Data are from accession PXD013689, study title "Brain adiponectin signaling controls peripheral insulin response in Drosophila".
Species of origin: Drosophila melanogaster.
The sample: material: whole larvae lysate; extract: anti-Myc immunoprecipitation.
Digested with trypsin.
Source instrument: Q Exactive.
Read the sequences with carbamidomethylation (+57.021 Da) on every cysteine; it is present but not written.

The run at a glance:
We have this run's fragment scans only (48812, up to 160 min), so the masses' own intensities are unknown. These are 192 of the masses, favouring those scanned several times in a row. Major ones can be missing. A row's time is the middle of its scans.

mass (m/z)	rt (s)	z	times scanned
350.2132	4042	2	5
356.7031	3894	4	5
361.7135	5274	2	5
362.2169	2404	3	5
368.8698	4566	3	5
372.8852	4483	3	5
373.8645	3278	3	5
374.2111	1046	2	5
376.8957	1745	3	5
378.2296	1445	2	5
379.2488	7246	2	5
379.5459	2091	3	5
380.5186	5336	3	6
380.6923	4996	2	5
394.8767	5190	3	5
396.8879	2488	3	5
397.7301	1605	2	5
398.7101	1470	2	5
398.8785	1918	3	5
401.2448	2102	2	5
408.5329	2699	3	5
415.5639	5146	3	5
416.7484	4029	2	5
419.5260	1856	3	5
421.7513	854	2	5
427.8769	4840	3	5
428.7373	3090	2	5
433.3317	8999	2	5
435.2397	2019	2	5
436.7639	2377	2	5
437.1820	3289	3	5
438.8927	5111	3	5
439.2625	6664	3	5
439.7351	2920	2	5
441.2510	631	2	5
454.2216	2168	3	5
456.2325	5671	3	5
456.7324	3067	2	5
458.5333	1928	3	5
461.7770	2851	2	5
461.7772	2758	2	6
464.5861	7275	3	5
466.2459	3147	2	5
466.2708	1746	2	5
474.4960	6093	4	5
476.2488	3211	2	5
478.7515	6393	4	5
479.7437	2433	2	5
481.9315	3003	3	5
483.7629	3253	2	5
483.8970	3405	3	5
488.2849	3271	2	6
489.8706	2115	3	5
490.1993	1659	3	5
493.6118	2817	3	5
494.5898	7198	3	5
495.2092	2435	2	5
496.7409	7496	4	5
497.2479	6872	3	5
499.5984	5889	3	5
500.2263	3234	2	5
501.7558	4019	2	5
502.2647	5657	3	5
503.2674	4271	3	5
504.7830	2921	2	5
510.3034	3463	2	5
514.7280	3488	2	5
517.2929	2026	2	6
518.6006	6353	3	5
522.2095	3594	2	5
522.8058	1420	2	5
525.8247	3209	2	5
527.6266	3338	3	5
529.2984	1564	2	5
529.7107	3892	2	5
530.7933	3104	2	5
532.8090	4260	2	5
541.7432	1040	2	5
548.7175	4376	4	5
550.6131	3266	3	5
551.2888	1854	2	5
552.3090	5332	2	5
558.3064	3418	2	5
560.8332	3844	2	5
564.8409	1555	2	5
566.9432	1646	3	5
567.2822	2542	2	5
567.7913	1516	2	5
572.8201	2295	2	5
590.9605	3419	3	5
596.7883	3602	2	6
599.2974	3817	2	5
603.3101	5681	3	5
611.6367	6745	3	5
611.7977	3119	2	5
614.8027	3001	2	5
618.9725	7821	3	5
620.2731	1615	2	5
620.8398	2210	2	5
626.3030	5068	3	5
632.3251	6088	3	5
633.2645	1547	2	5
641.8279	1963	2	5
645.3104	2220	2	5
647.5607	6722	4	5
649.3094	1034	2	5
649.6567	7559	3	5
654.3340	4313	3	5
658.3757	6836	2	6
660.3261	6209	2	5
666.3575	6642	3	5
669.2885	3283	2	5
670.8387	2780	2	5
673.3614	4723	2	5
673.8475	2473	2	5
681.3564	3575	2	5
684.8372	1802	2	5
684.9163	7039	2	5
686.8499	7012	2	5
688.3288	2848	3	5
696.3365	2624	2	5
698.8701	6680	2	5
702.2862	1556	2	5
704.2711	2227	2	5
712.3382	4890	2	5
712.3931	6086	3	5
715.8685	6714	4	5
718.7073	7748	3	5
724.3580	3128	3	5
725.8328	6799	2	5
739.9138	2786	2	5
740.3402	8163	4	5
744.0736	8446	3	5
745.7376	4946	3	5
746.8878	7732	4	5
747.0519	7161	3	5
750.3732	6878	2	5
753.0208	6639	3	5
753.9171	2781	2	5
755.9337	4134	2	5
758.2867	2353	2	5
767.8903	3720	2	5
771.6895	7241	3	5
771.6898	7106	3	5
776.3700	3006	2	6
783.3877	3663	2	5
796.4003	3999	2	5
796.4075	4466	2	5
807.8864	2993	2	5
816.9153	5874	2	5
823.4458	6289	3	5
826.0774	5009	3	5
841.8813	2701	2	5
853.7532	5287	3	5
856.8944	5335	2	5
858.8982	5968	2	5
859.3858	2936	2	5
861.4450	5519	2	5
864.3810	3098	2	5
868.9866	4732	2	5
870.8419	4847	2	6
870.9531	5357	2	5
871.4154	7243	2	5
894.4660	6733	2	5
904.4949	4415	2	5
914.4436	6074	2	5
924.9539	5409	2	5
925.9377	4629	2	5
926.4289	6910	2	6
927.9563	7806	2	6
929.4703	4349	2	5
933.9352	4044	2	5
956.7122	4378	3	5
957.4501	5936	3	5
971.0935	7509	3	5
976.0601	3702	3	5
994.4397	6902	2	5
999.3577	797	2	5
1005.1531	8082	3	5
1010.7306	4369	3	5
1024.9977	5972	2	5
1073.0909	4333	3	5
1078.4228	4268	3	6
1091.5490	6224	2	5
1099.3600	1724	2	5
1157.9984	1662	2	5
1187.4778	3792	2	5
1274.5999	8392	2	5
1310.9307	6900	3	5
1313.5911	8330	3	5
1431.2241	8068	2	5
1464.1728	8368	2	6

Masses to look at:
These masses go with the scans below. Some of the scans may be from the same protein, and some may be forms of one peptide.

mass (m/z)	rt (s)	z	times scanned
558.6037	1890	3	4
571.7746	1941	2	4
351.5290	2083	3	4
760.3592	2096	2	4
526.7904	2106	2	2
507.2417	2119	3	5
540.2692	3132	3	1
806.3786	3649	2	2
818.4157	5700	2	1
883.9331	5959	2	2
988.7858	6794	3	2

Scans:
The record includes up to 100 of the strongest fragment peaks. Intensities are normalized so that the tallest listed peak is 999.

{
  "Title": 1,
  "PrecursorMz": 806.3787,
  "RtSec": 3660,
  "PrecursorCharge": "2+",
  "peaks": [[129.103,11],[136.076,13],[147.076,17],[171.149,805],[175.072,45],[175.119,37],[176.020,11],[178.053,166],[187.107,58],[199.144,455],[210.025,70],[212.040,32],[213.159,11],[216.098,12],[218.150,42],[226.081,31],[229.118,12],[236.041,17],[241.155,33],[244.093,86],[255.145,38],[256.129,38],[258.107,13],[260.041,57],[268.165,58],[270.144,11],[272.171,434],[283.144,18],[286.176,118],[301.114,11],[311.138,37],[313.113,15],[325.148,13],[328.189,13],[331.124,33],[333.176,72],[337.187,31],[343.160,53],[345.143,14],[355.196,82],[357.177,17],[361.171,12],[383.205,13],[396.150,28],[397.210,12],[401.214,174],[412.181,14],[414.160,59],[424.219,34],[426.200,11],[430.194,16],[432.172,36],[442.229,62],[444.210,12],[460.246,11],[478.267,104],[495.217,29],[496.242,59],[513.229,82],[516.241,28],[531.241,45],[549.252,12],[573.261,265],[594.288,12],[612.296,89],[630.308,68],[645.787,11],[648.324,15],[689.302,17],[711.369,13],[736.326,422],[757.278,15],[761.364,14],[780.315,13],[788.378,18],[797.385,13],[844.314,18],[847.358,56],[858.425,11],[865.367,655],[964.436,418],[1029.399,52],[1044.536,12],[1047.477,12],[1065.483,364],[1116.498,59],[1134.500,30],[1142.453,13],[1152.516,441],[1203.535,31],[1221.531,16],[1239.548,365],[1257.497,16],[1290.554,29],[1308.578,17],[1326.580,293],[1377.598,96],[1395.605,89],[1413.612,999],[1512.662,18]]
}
Best candidate: VVSSSSTVEYGDEPR
Match probability: 99%
Protein: Uncharacterized protein, isoform T (CG3950, M9PDW8)
Annotated peaks: immonium Y 136.076 | int SS-CO 147.076 | a2 171.149 | int SS 175.072 | y1 175.119 | int VS 187.107 | b2 199.144 | int VE 229.118 | y2-NH3 255.145 | b3-H2O 268.165 | y2 272.171 | b3 286.176 | b4-H2O 355.196 | int VSSS 361.171 | y3-H2O 383.205 | y3 401.214 | b5-H2O 442.229 | y4 516.241 | y5 573.261 | b7-H2O 630.308 | b7 648.324 | y6 736.326 | y7-H2O 847.358 | b9-H2O 858.425 | y7 865.367 | y8 964.436 | y9-H2O 1047.477 | y9 1065.483 | y10-H2O 1134.500 | y10 1152.516 | y11-H2O 1221.531 | y11 1239.548 | y12-H2O 1308.578 | y12 1326.580 | y13-H2O 1395.605 | y13 1413.612

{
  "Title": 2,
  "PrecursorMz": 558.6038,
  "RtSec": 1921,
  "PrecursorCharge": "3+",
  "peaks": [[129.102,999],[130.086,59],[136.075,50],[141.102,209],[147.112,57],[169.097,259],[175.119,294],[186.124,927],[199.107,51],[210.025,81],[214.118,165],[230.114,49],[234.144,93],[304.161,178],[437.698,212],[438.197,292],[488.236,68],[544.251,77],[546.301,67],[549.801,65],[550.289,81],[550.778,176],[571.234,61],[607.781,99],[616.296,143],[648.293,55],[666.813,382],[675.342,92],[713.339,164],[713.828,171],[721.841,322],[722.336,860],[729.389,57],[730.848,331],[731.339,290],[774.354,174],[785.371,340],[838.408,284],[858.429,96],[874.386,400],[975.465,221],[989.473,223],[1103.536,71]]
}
Best candidate: NVQTQQHYEENKR
Match probability: 99%
Protein: Uncharacterized protein, isoform T (CG3950, M9PDW8)
Annotated peaks: immonium Y 136.075 | y1 175.119 | a2 186.124 | b2 214.118 | int QT 230.114 | y7²⁺ 488.236 | y4 546.301 | y9-NH3²⁺ 607.781 | y9²⁺ 616.296 | y10²⁺ 666.813 | y5 675.342 | y11-H2O²⁺ 721.841 | y11-NH3²⁺ 722.336 | y11²⁺ 730.848 | y6 838.408 | y7 975.465

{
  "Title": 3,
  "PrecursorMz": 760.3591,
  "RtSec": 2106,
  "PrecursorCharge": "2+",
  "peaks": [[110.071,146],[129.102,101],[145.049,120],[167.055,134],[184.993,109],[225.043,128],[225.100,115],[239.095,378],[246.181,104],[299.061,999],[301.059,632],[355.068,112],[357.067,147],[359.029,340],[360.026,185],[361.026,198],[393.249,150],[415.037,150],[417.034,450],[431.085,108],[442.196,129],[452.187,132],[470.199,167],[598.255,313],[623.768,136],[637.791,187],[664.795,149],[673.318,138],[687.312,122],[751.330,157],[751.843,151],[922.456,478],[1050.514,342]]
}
Best candidate: SSASHQGDDKNFVK
Match probability: 90%
Protein: Uncharacterized protein, isoform T (CG3950, M9PDW8)
Annotated peaks: immonium H 110.071 | y1-H2O 129.102 | y2 246.181 | y3 393.249 | b5-H2O 452.187 | b5 470.199 | b6 598.255 | y12²⁺ 673.318 | b13²⁺ 687.312 | precursor-NH3²⁺ 751.843 | y8 922.456 | y9 1050.514

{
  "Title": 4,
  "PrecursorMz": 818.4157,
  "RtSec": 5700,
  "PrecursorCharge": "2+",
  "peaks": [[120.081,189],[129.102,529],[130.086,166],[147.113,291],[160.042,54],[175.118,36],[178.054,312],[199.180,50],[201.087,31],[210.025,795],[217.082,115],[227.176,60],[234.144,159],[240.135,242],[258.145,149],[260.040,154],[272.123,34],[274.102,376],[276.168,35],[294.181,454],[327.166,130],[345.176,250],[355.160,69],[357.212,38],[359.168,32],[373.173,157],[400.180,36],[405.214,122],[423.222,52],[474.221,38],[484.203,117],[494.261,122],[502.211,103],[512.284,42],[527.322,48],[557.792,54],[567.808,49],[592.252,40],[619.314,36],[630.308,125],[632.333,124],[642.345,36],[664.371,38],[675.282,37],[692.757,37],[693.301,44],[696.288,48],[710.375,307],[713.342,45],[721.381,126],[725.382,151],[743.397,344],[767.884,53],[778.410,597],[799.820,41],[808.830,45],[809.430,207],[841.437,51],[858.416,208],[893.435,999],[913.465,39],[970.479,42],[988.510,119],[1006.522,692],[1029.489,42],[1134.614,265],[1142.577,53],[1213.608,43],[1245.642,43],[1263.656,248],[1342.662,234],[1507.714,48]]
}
Best candidate: TDGVEKLN[+0.9840]GGGLAEFK
Match probability: 99%
Protein: Uncharacterized protein, isoform T (CG3950, M9PDW8)
Annotated peaks: immonium F 120.081 | y1-H2O 129.102 | y1-NH3 130.086 | y1 147.113 | int AE 201.087 | b2 217.082 | int EK-H2O 240.135 | int EK 258.145 | int DGV 272.123 | b3 274.102 | y2-H2O 276.168 | y2 294.181 | a4 345.176 | b4-H2O 355.160 | int VEK 357.212 | b4 373.173 | y3-H2O 405.214 | y3 423.222 | a5 474.221 | b5-H2O 484.203 | y4 494.261 | b5 502.211 | y11²⁺ 567.808 | b6 630.308 | y12²⁺ 632.333 | y6 664.371 | y14²⁺ 710.375 | y7 721.381 | b7-H2O 725.382 | b7 743.397 | y15²⁺ 767.884 | y8 778.410 | b8 858.416 | y9 893.435 | y10-H2O 988.510 | y10 1006.522 | b11 1029.489 | y11 1134.614 | b12 1142.577 | b13 1213.608 | y12-H2O 1245.642 | y12 1263.656 | b14 1342.662

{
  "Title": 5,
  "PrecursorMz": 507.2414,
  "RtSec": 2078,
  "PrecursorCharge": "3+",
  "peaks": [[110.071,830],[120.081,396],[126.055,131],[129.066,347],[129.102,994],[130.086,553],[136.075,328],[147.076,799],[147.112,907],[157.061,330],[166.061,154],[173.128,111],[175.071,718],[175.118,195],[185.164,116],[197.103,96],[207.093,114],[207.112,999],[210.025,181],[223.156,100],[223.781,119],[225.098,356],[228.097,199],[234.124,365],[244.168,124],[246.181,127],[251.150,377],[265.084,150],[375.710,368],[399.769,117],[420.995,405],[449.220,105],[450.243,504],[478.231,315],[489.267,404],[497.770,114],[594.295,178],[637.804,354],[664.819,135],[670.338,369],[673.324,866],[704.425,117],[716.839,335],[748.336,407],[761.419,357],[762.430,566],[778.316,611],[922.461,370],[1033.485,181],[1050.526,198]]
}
Same neutral mass as scan 3, at another charge and at about the same time. The peaks in common include that scan's y2, y8, y9 and y12²⁺.
Best candidate: SSASHQGDDKNFVK
Match probability: 99%
Protein: Uncharacterized protein, isoform T (CG3950, M9PDW8)
Annotated peaks: immonium H 110.071 | immonium F 120.081 | y1-H2O 129.102 | y1-NH3 130.086 | a2 147.076 | y1 147.112 | b2-H2O 157.061 | b2 175.071 | int SH-CO 197.103 | int SH 225.098 | b3-H2O 228.097 | y2 246.181 | y6²⁺ 375.710 | y12³⁺ 449.220 | y13³⁺ 478.231 | y10²⁺ 594.295 | y11²⁺ 637.804 | y12-NH3²⁺ 664.819 | y12²⁺ 673.324 | y13²⁺ 716.839 | y8 922.461 | y9-NH3 1033.485 | y9 1050.526

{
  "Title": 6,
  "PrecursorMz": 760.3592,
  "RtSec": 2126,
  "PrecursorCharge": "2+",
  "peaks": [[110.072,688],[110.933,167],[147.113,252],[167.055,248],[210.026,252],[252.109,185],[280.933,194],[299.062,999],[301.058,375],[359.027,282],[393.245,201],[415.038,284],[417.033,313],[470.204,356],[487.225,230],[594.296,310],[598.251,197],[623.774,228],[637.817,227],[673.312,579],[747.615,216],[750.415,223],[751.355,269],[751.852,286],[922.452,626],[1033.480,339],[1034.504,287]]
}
The same precursor as scan 3 and at about the same time. The peaks in common include scan 3's b5, b6, y3 and y8.
Best candidate: SSASHQGDDKNFVK
Match probability: 99%
Protein: Uncharacterized protein, isoform T (CG3950, M9PDW8)
Annotated peaks: immonium H 110.072 | y1 147.113 | y3 393.245 | b5 470.204 | y10²⁺ 594.296 | b6 598.251 | y11²⁺ 637.817 | y6 750.415 | precursor-H2O²⁺ 751.355 | precursor-NH3²⁺ 751.852 | y8 922.452 | y9-NH3 1033.480

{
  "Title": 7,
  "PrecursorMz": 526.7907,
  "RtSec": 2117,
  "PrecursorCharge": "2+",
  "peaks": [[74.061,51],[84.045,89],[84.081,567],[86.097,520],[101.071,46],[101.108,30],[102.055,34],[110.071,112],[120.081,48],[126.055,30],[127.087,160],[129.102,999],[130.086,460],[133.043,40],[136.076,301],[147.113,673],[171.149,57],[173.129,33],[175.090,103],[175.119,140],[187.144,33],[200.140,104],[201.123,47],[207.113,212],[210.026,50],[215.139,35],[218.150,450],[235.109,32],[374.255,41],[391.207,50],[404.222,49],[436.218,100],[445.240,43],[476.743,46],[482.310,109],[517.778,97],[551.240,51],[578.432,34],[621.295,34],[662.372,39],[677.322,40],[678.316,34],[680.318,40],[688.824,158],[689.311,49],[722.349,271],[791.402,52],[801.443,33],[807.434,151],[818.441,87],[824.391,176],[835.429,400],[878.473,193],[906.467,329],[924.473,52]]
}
Best candidate: AYRTETLAK
Match probability: 99%
Protein: Uncharacterized protein, isoform T (CG3950, M9PDW8)
Annotated peaks: immonium T 74.061 | immonium E-H2O 84.045 | immonium K-NH3 84.081 | immonium L/I 86.097 | immonium K 101.108 | immonium E 102.055 | y1-H2O 129.102 | y1-NH3 130.086 | immonium Y 136.076 | y1 147.113 | int TL-CO 187.144 | y2-H2O 200.140 | y2-NH3 201.123 | a2 207.113 | int TL 215.139 | y2 218.150 | b2 235.109 | b3 391.207 | b5 621.295 | y6 662.372 | b6 722.349 | y7-NH3 801.443 | a7 807.434 | b7 835.429 | a8 878.473 | b8 906.467

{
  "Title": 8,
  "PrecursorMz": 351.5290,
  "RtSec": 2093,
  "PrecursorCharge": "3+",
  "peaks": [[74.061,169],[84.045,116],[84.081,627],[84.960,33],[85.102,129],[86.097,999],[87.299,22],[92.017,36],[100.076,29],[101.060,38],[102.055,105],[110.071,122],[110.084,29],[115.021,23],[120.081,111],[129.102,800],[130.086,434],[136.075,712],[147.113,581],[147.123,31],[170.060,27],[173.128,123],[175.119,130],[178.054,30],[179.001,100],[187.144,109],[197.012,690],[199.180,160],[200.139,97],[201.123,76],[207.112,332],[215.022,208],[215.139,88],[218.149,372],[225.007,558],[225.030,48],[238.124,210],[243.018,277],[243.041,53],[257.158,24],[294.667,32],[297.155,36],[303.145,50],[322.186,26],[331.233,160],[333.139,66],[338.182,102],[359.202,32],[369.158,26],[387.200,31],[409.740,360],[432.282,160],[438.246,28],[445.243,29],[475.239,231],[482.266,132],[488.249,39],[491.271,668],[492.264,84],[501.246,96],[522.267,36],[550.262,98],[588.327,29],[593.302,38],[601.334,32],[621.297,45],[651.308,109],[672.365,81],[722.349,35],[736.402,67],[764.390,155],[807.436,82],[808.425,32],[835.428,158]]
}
Same neutral mass as scan 7, at another charge and at about the same time. The peaks in common include that scan's b5, b6, b7, y1 and y2.
Best candidate: AYRTETLAK
Match probability: 99%
Protein: Uncharacterized protein, isoform T (CG3950, M9PDW8)
Annotated peaks: y1²⁺ 74.061 | immonium E-H2O 84.045 | immonium K-NH3 84.081 | immonium L/I 86.097 | immonium E 102.055 | y1-H2O 129.102 | y1-NH3 130.086 | immonium Y 136.075 | y1 147.113 | int TL-CO 187.144 | y2-H2O 200.139 | y2-NH3 201.123 | a2 207.112 | int TL 215.139 | y2 218.149 | y3 331.233 | int RTE 387.200 | y7²⁺ 409.740 | y4 432.282 | y8-H2O²⁺ 482.266 | int RTET 488.249 | y8²⁺ 491.271 | int YRTE 550.262 | a5 593.302 | b5 621.297 | b6 722.349 | a7 807.436 | b7 835.428

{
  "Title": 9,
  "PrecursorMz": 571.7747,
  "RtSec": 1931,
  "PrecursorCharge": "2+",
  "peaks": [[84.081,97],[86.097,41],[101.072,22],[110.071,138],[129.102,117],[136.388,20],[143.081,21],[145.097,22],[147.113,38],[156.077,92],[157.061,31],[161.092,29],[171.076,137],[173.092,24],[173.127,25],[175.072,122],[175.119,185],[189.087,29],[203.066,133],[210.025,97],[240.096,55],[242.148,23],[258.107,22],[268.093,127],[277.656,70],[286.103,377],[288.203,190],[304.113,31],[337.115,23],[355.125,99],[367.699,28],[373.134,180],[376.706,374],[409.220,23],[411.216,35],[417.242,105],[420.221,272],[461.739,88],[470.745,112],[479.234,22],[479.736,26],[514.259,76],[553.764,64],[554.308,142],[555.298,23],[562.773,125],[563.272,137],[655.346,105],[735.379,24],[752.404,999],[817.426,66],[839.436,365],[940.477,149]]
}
Best candidate: DSTSPTHELR
Match probability: 99%
Protein: Uncharacterized protein, isoform T (CG3950, M9PDW8)
Annotated peaks: immonium L/I 86.097 | immonium H 110.071 | int ST-CO 161.092 | int ST-H2O 171.076 | a2 175.072 | y1 175.119 | int ST 189.087 | b2 203.066 | b3-H2O 286.103 | y2 288.203 | b3 304.113 | y6-H2O²⁺ 367.699 | b4-H2O 373.134 | y6²⁺ 376.706 | y7-H2O²⁺ 411.216 | y3 417.242 | y7²⁺ 420.221 | y8-H2O²⁺ 461.739 | y8²⁺ 470.745 | y9²⁺ 514.259 | y4 554.308 | precursor-H2O²⁺ 562.773 | precursor-H2O²⁺ isotope 563.272 | y5 655.346 | y6-NH3 735.379 | y6 752.404 | y7 839.436 | y8 940.477

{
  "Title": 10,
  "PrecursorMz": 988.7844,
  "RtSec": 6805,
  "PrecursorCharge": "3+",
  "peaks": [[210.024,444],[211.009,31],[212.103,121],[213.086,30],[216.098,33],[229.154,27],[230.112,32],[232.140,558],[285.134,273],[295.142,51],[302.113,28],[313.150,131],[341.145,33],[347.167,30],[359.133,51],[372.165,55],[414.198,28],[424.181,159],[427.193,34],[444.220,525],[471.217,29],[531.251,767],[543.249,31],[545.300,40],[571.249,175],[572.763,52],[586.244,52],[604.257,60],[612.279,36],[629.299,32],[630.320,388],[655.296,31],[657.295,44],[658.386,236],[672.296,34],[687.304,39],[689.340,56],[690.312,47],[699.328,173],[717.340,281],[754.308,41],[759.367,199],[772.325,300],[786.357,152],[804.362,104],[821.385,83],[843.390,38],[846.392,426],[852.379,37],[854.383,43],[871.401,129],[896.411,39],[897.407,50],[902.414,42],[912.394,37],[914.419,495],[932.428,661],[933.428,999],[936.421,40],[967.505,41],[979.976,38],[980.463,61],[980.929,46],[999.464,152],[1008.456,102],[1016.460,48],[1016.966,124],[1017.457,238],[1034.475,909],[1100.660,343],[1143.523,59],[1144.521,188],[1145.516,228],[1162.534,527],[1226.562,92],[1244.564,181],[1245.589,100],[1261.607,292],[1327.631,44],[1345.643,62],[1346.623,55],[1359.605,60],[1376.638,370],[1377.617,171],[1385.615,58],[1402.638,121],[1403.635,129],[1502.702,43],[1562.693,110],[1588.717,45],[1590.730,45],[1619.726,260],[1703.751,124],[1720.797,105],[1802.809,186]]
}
Best candidate: FHSMTLSQPNTTGWDVQTSSEVSPDGR
Match probability: 99%
Protein: Uncharacterized protein, isoform T (CG3950, M9PDW8)
Annotated peaks: int PN 212.103 | int PD 213.086 | int SQ 216.098 | int QT 230.112 | y2 232.140 | b2 285.134 | int SQP-H2O 295.142 | int WD 302.113 | int SQP 313.150 | y3 347.167 | int GWD 359.133 | b3 372.165 | int PNTT 414.198 | y4-NH3 427.193 | y4 444.220 | int PNTTG 471.217 | y5 531.251 | y11-H2O²⁺ 572.763 | b5-H2O 586.244 | b5 604.257 | y6 630.320 | int PNTTGW 657.295 | a6 689.340 | b6-H2O 699.328 | b6 717.340 | y7 759.367 | b7-H2O 786.357 | b7 804.362 | y8 846.392 | b15²⁺ 852.379 | y17-H2O²⁺ 902.414 | b8-H2O 914.419 | b8 932.428 | y9 933.428 | y19-NH3²⁺ 1008.456 | b18²⁺ 1016.460 | y19²⁺ 1016.966 | y10-NH3 1017.457 | y10 1034.475 | b10 1143.523 | y11-H2O 1144.521 | y11-NH3 1145.516 | y11 1162.534 | b11-H2O 1226.562 | b11 1244.564 | y12 1261.607 | y13-NH3 1359.605 | y13 1376.638 | b13-NH3 1385.615 | b13 1402.638 | b13 isotope 1403.635 | y14 1562.693 | b14 1588.717 | y15 1619.726 | b15 1703.751 | y16 1720.797 | b16 1802.809

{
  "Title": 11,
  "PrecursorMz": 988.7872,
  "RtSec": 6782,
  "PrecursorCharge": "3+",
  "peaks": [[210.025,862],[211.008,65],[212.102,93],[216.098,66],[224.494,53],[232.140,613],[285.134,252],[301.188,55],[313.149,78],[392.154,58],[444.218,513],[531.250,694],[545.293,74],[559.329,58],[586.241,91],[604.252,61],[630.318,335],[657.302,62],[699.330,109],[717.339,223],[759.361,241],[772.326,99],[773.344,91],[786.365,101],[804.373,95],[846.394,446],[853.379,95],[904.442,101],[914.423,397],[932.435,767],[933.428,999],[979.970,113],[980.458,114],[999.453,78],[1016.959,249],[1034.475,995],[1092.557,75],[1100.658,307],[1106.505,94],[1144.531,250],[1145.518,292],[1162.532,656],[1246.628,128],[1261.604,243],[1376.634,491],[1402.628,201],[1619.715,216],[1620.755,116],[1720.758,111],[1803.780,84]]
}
The same precursor as scan 10 and at about the same time. Recurring here: that scan's y8, y9, y10, y11, y12, y13, y15 and y19²⁺.
Best candidate: FHSMTLSQPNTTGWDVQTSSEVSPDGR
Match probability: 99%
Protein: Uncharacterized protein, isoform T (CG3950, M9PDW8)
Annotated peaks: int PN 212.102 | int SQ 216.098 | y2 232.140 | b2 285.134 | int SQP 313.149 | y4 444.218 | y5 531.250 | b5-H2O 586.241 | b5 604.252 | y6 630.318 | int PNTTGW 657.302 | b6-H2O 699.330 | b6 717.339 | y7 759.361 | y14-NH3²⁺ 773.344 | b7-H2O 786.365 | b7 804.373 | y8 846.394 | b8-H2O 914.423 | b8 932.435 | y9 933.428 | y19²⁺ 1016.959 | y10 1034.475 | y11-H2O 1144.531 | y11-NH3 1145.518 | y11 1162.532 | y12 1261.604 | y13 1376.634 | b13 1402.628 | y15 1619.715 | y16 1720.758 | y17-H2O 1803.780

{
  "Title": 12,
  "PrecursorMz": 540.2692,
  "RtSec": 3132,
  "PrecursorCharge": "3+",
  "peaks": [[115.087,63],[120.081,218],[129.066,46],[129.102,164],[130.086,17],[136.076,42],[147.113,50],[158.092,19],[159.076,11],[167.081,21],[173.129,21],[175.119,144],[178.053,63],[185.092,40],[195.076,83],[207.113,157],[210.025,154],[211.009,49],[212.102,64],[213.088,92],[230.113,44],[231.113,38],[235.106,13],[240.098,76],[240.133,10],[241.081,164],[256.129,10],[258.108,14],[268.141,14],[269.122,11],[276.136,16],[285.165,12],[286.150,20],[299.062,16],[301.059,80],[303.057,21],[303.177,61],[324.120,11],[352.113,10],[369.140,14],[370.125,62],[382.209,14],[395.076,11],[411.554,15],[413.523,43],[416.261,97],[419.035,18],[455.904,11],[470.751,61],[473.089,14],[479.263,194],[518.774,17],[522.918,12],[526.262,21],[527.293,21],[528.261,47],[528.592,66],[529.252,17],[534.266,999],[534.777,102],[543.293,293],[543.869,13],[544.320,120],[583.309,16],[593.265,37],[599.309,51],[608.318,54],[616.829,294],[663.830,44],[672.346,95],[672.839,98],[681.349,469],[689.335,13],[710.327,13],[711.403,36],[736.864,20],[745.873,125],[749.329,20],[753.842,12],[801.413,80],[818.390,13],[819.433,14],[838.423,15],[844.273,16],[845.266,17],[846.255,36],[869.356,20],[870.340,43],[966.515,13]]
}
Best candidate: QEEFQRQEQIQR
Match probability: 99%
Protein: Uncharacterized protein, isoform T (CG3950, M9PDW8)
Annotated peaks: immonium F 120.081 | y1-NH3 158.092 | y1 175.119 | a2 230.113 | b2-H2O 240.098 | b2-NH3 241.081 | b2 258.108 | int FQ 276.136 | y2-H2O 285.165 | y2-NH3 286.150 | y2 303.177 | b3-H2O 369.140 | b3-NH3 370.125 | y9³⁺ 411.554 | y3 416.261 | y7-NH3²⁺ 470.751 | y7²⁺ 479.263 | y4-NH3 527.293 | precursor-H2O³⁺ 534.266 | y8-NH3²⁺ 534.777 | y8²⁺ 543.293 | y4 544.320 | b9-H2O²⁺ 593.265 | y9-NH3²⁺ 608.318 | y9²⁺ 616.829 | y10-H2O²⁺ 672.346 | y10-NH3²⁺ 672.839 | y10²⁺ 681.349 | y11-H2O²⁺ 736.864 | y11²⁺ 745.873 | y6 801.413

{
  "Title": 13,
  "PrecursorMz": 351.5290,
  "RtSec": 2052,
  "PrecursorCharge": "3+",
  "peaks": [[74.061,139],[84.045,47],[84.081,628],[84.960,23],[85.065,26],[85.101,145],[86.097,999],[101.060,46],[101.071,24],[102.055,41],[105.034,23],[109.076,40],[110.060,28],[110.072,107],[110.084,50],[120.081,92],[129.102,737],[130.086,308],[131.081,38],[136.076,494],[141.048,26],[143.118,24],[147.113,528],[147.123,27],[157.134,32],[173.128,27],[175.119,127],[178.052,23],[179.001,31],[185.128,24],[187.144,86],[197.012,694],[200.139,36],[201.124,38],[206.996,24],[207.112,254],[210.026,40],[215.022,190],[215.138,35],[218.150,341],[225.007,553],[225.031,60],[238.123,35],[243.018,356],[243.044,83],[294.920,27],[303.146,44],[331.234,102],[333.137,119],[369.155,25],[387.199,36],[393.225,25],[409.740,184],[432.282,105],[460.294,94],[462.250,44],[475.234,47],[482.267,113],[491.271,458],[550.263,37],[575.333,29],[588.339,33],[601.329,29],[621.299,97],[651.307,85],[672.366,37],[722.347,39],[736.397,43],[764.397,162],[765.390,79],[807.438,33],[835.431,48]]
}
Same precursor as scan 8. The peaks in common include scan 8's b7, y1, y1²⁺, y2, y3, y4, y7²⁺ and y8²⁺.
Best candidate: AYRTETLAK
Match probability: 99%
Protein: Uncharacterized protein, isoform T (CG3950, M9PDW8)
Annotated peaks: y1²⁺ 74.061 | immonium E-H2O 84.045 | immonium K-NH3 84.081 | immonium L/I 86.097 | immonium E 102.055 | y1-H2O 129.102 | y1-NH3 130.086 | immonium Y 136.076 | y1 147.113 | int LA-CO 157.134 | int LA 185.128 | int TL-CO 187.144 | y2-H2O 200.139 | y2-NH3 201.124 | a2 207.112 | int TL 215.138 | y2 218.150 | y3 331.234 | int RTE 387.199 | y7²⁺ 409.740 | y4 432.282 | b4-NH3 475.234 | y8-H2O²⁺ 482.267 | y8²⁺ 491.271 | int YRTE 550.263 | b5 621.299 | b6 722.347 | a7 807.438 | b7 835.431

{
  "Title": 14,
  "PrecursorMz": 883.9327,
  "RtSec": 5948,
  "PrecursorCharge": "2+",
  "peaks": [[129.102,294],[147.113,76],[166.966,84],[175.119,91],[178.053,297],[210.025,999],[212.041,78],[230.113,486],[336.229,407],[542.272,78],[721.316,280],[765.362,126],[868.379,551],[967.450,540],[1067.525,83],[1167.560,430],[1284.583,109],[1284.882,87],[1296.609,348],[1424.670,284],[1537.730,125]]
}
Best candidate: TQLQETVVFGDETSGR
Match probability: 99%
Protein: Uncharacterized protein, isoform T (CG3950, M9PDW8)
Annotated peaks: y1 175.119 | b2 230.113 | y7 721.316 | y8 868.379 | y9 967.450 | y11 1167.560 | y12 1296.609 | y13 1424.670 | y14 1537.730

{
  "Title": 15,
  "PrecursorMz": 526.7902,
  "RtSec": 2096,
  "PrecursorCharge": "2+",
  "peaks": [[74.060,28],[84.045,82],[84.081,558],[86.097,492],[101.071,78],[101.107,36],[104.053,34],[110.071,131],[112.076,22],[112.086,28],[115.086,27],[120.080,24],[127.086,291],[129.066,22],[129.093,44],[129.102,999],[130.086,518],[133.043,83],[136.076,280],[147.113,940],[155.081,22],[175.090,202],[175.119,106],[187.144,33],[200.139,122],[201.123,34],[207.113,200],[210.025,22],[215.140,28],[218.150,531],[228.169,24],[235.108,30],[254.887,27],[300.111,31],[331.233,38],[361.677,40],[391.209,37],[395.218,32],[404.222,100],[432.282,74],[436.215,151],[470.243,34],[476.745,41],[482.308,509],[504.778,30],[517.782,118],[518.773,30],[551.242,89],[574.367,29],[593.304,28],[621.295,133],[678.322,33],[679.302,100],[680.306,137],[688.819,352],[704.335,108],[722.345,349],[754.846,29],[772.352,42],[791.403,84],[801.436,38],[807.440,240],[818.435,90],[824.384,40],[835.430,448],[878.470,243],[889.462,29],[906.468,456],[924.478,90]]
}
Same neutral mass as scan 8, in a different charge state and at about the same time. The peaks in common include that scan's b5, b6, b7, y1, y2, y3 and y4.
Best candidate: AYRTETLAK
Match probability: 99%
Protein: Uncharacterized protein, isoform T (CG3950, M9PDW8)
Annotated peaks: immonium T 74.060 | immonium E-H2O 84.045 | immonium K-NH3 84.081 | immonium L/I 86.097 | immonium K 101.107 | immonium R-NH3 112.086 | y1-H2O 129.102 | y1-NH3 130.086 | immonium Y 136.076 | y1 147.113 | int TL-CO 187.144 | y2-H2O 200.139 | y2-NH3 201.123 | a2 207.113 | int TL 215.140 | y2 218.150 | b2 235.108 | y3 331.233 | b6²⁺ 361.677 | b3 391.209 | y4 432.282 | precursor-H2O²⁺ 517.782 | a5 593.304 | b5 621.295 | b6-H2O 704.335 | b6 722.345 | a7 807.440 | b7 835.430 | a8 878.470 | b8 906.468

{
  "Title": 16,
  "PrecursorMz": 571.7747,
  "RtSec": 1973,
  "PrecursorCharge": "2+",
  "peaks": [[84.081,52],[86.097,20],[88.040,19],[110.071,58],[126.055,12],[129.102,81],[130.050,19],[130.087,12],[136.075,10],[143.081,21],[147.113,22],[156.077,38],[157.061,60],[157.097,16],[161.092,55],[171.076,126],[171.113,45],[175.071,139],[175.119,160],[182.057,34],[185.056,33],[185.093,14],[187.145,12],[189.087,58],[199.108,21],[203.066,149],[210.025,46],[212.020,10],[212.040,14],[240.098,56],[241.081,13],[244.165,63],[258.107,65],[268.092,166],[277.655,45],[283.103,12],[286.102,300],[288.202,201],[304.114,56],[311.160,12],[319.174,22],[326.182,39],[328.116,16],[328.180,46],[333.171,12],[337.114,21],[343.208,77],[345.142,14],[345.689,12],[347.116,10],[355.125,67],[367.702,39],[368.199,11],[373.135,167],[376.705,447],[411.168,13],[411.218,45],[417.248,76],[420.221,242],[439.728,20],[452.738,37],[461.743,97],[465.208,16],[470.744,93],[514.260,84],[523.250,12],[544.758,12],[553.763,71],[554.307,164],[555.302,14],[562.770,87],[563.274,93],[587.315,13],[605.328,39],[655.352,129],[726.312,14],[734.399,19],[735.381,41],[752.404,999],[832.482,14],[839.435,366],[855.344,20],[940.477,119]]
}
Same precursor as scan 9. Recurring here: that scan's y5, y6, y6²⁺, y7, y7²⁺, y8, y8²⁺ and y9²⁺.
Best candidate: DSTSPTHELR
Match probability: 99%
Protein: Uncharacterized protein, isoform T (CG3950, M9PDW8)
Annotated peaks: immonium L/I 86.097 | a1 88.040 | immonium H 110.071 | int SP-CO 157.097 | int ST-CO 161.092 | int ST-H2O 171.076 | int PT-CO 171.113 | a2 175.071 | y1 175.119 | b2-H2O 185.056 | int SP 185.093 | int ST 189.087 | int PT 199.108 | b2 203.066 | b3-H2O 286.102 | y2 288.202 | b3 304.114 | y5-H2O²⁺ 319.174 | y5²⁺ 328.180 | y6-H2O²⁺ 367.702 | b4-H2O 373.135 | y6²⁺ 376.705 | y7-H2O²⁺ 411.218 | y3 417.248 | y7²⁺ 420.221 | y8-H2O²⁺ 461.743 | int PTHE 465.208 | y8²⁺ 470.744 | y9²⁺ 514.260 | y4 554.307 | precursor-H2O²⁺ 562.770 | precursor-H2O²⁺ isotope 563.274 | y5 655.352 | b7 726.312 | y6-H2O 734.399 | y6-NH3 735.381 | y6 752.404 | y7 839.435 | b8 855.344 | y8 940.477

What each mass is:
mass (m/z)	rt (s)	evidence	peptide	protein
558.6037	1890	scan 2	NVQTQQHYEENKR	Uncharacterized protein, isoform T (M9PDW8)
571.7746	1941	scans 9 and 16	DSTSPTHELR	Uncharacterized protein, isoform T (M9PDW8)
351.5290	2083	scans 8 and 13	AYRTETLAK	Uncharacterized protein, isoform T (M9PDW8)
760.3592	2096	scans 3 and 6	SSASHQGDDKNFVK	Uncharacterized protein, isoform T (M9PDW8)
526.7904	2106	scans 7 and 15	AYRTETLAK	Uncharacterized protein, isoform T (M9PDW8)
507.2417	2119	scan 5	SSASHQGDDKNFVK	Uncharacterized protein, isoform T (M9PDW8)
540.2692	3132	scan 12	QEEFQRQEQIQR	Uncharacterized protein, isoform T (M9PDW8)
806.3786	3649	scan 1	VVSSSSTVEYGDEPR	Uncharacterized protein, isoform T (M9PDW8)
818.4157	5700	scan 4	TDGVEKLN[+0.9840]GGGLAEFK	Uncharacterized protein, isoform T (M9PDW8)
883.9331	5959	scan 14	TQLQETVVFGDETSGR	Uncharacterized protein, isoform T (M9PDW8)
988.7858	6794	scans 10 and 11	FHSMTLSQPNTTGWDVQTSSEVSPDGR	Uncharacterized protein, isoform T (M9PDW8)

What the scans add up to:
- Scans 1, 2, 3, 4, 5, 6, 7, 8, 9, 10, 11, 12, 13, 14, 15 and 16: 9 peptides of Uncharacterized protein, isoform T (CG3950, M9PDW8). These scans cover residues 101-162, 169-182, 190-205, 221-235, 281-292 and 321-333 of its 5182 residues.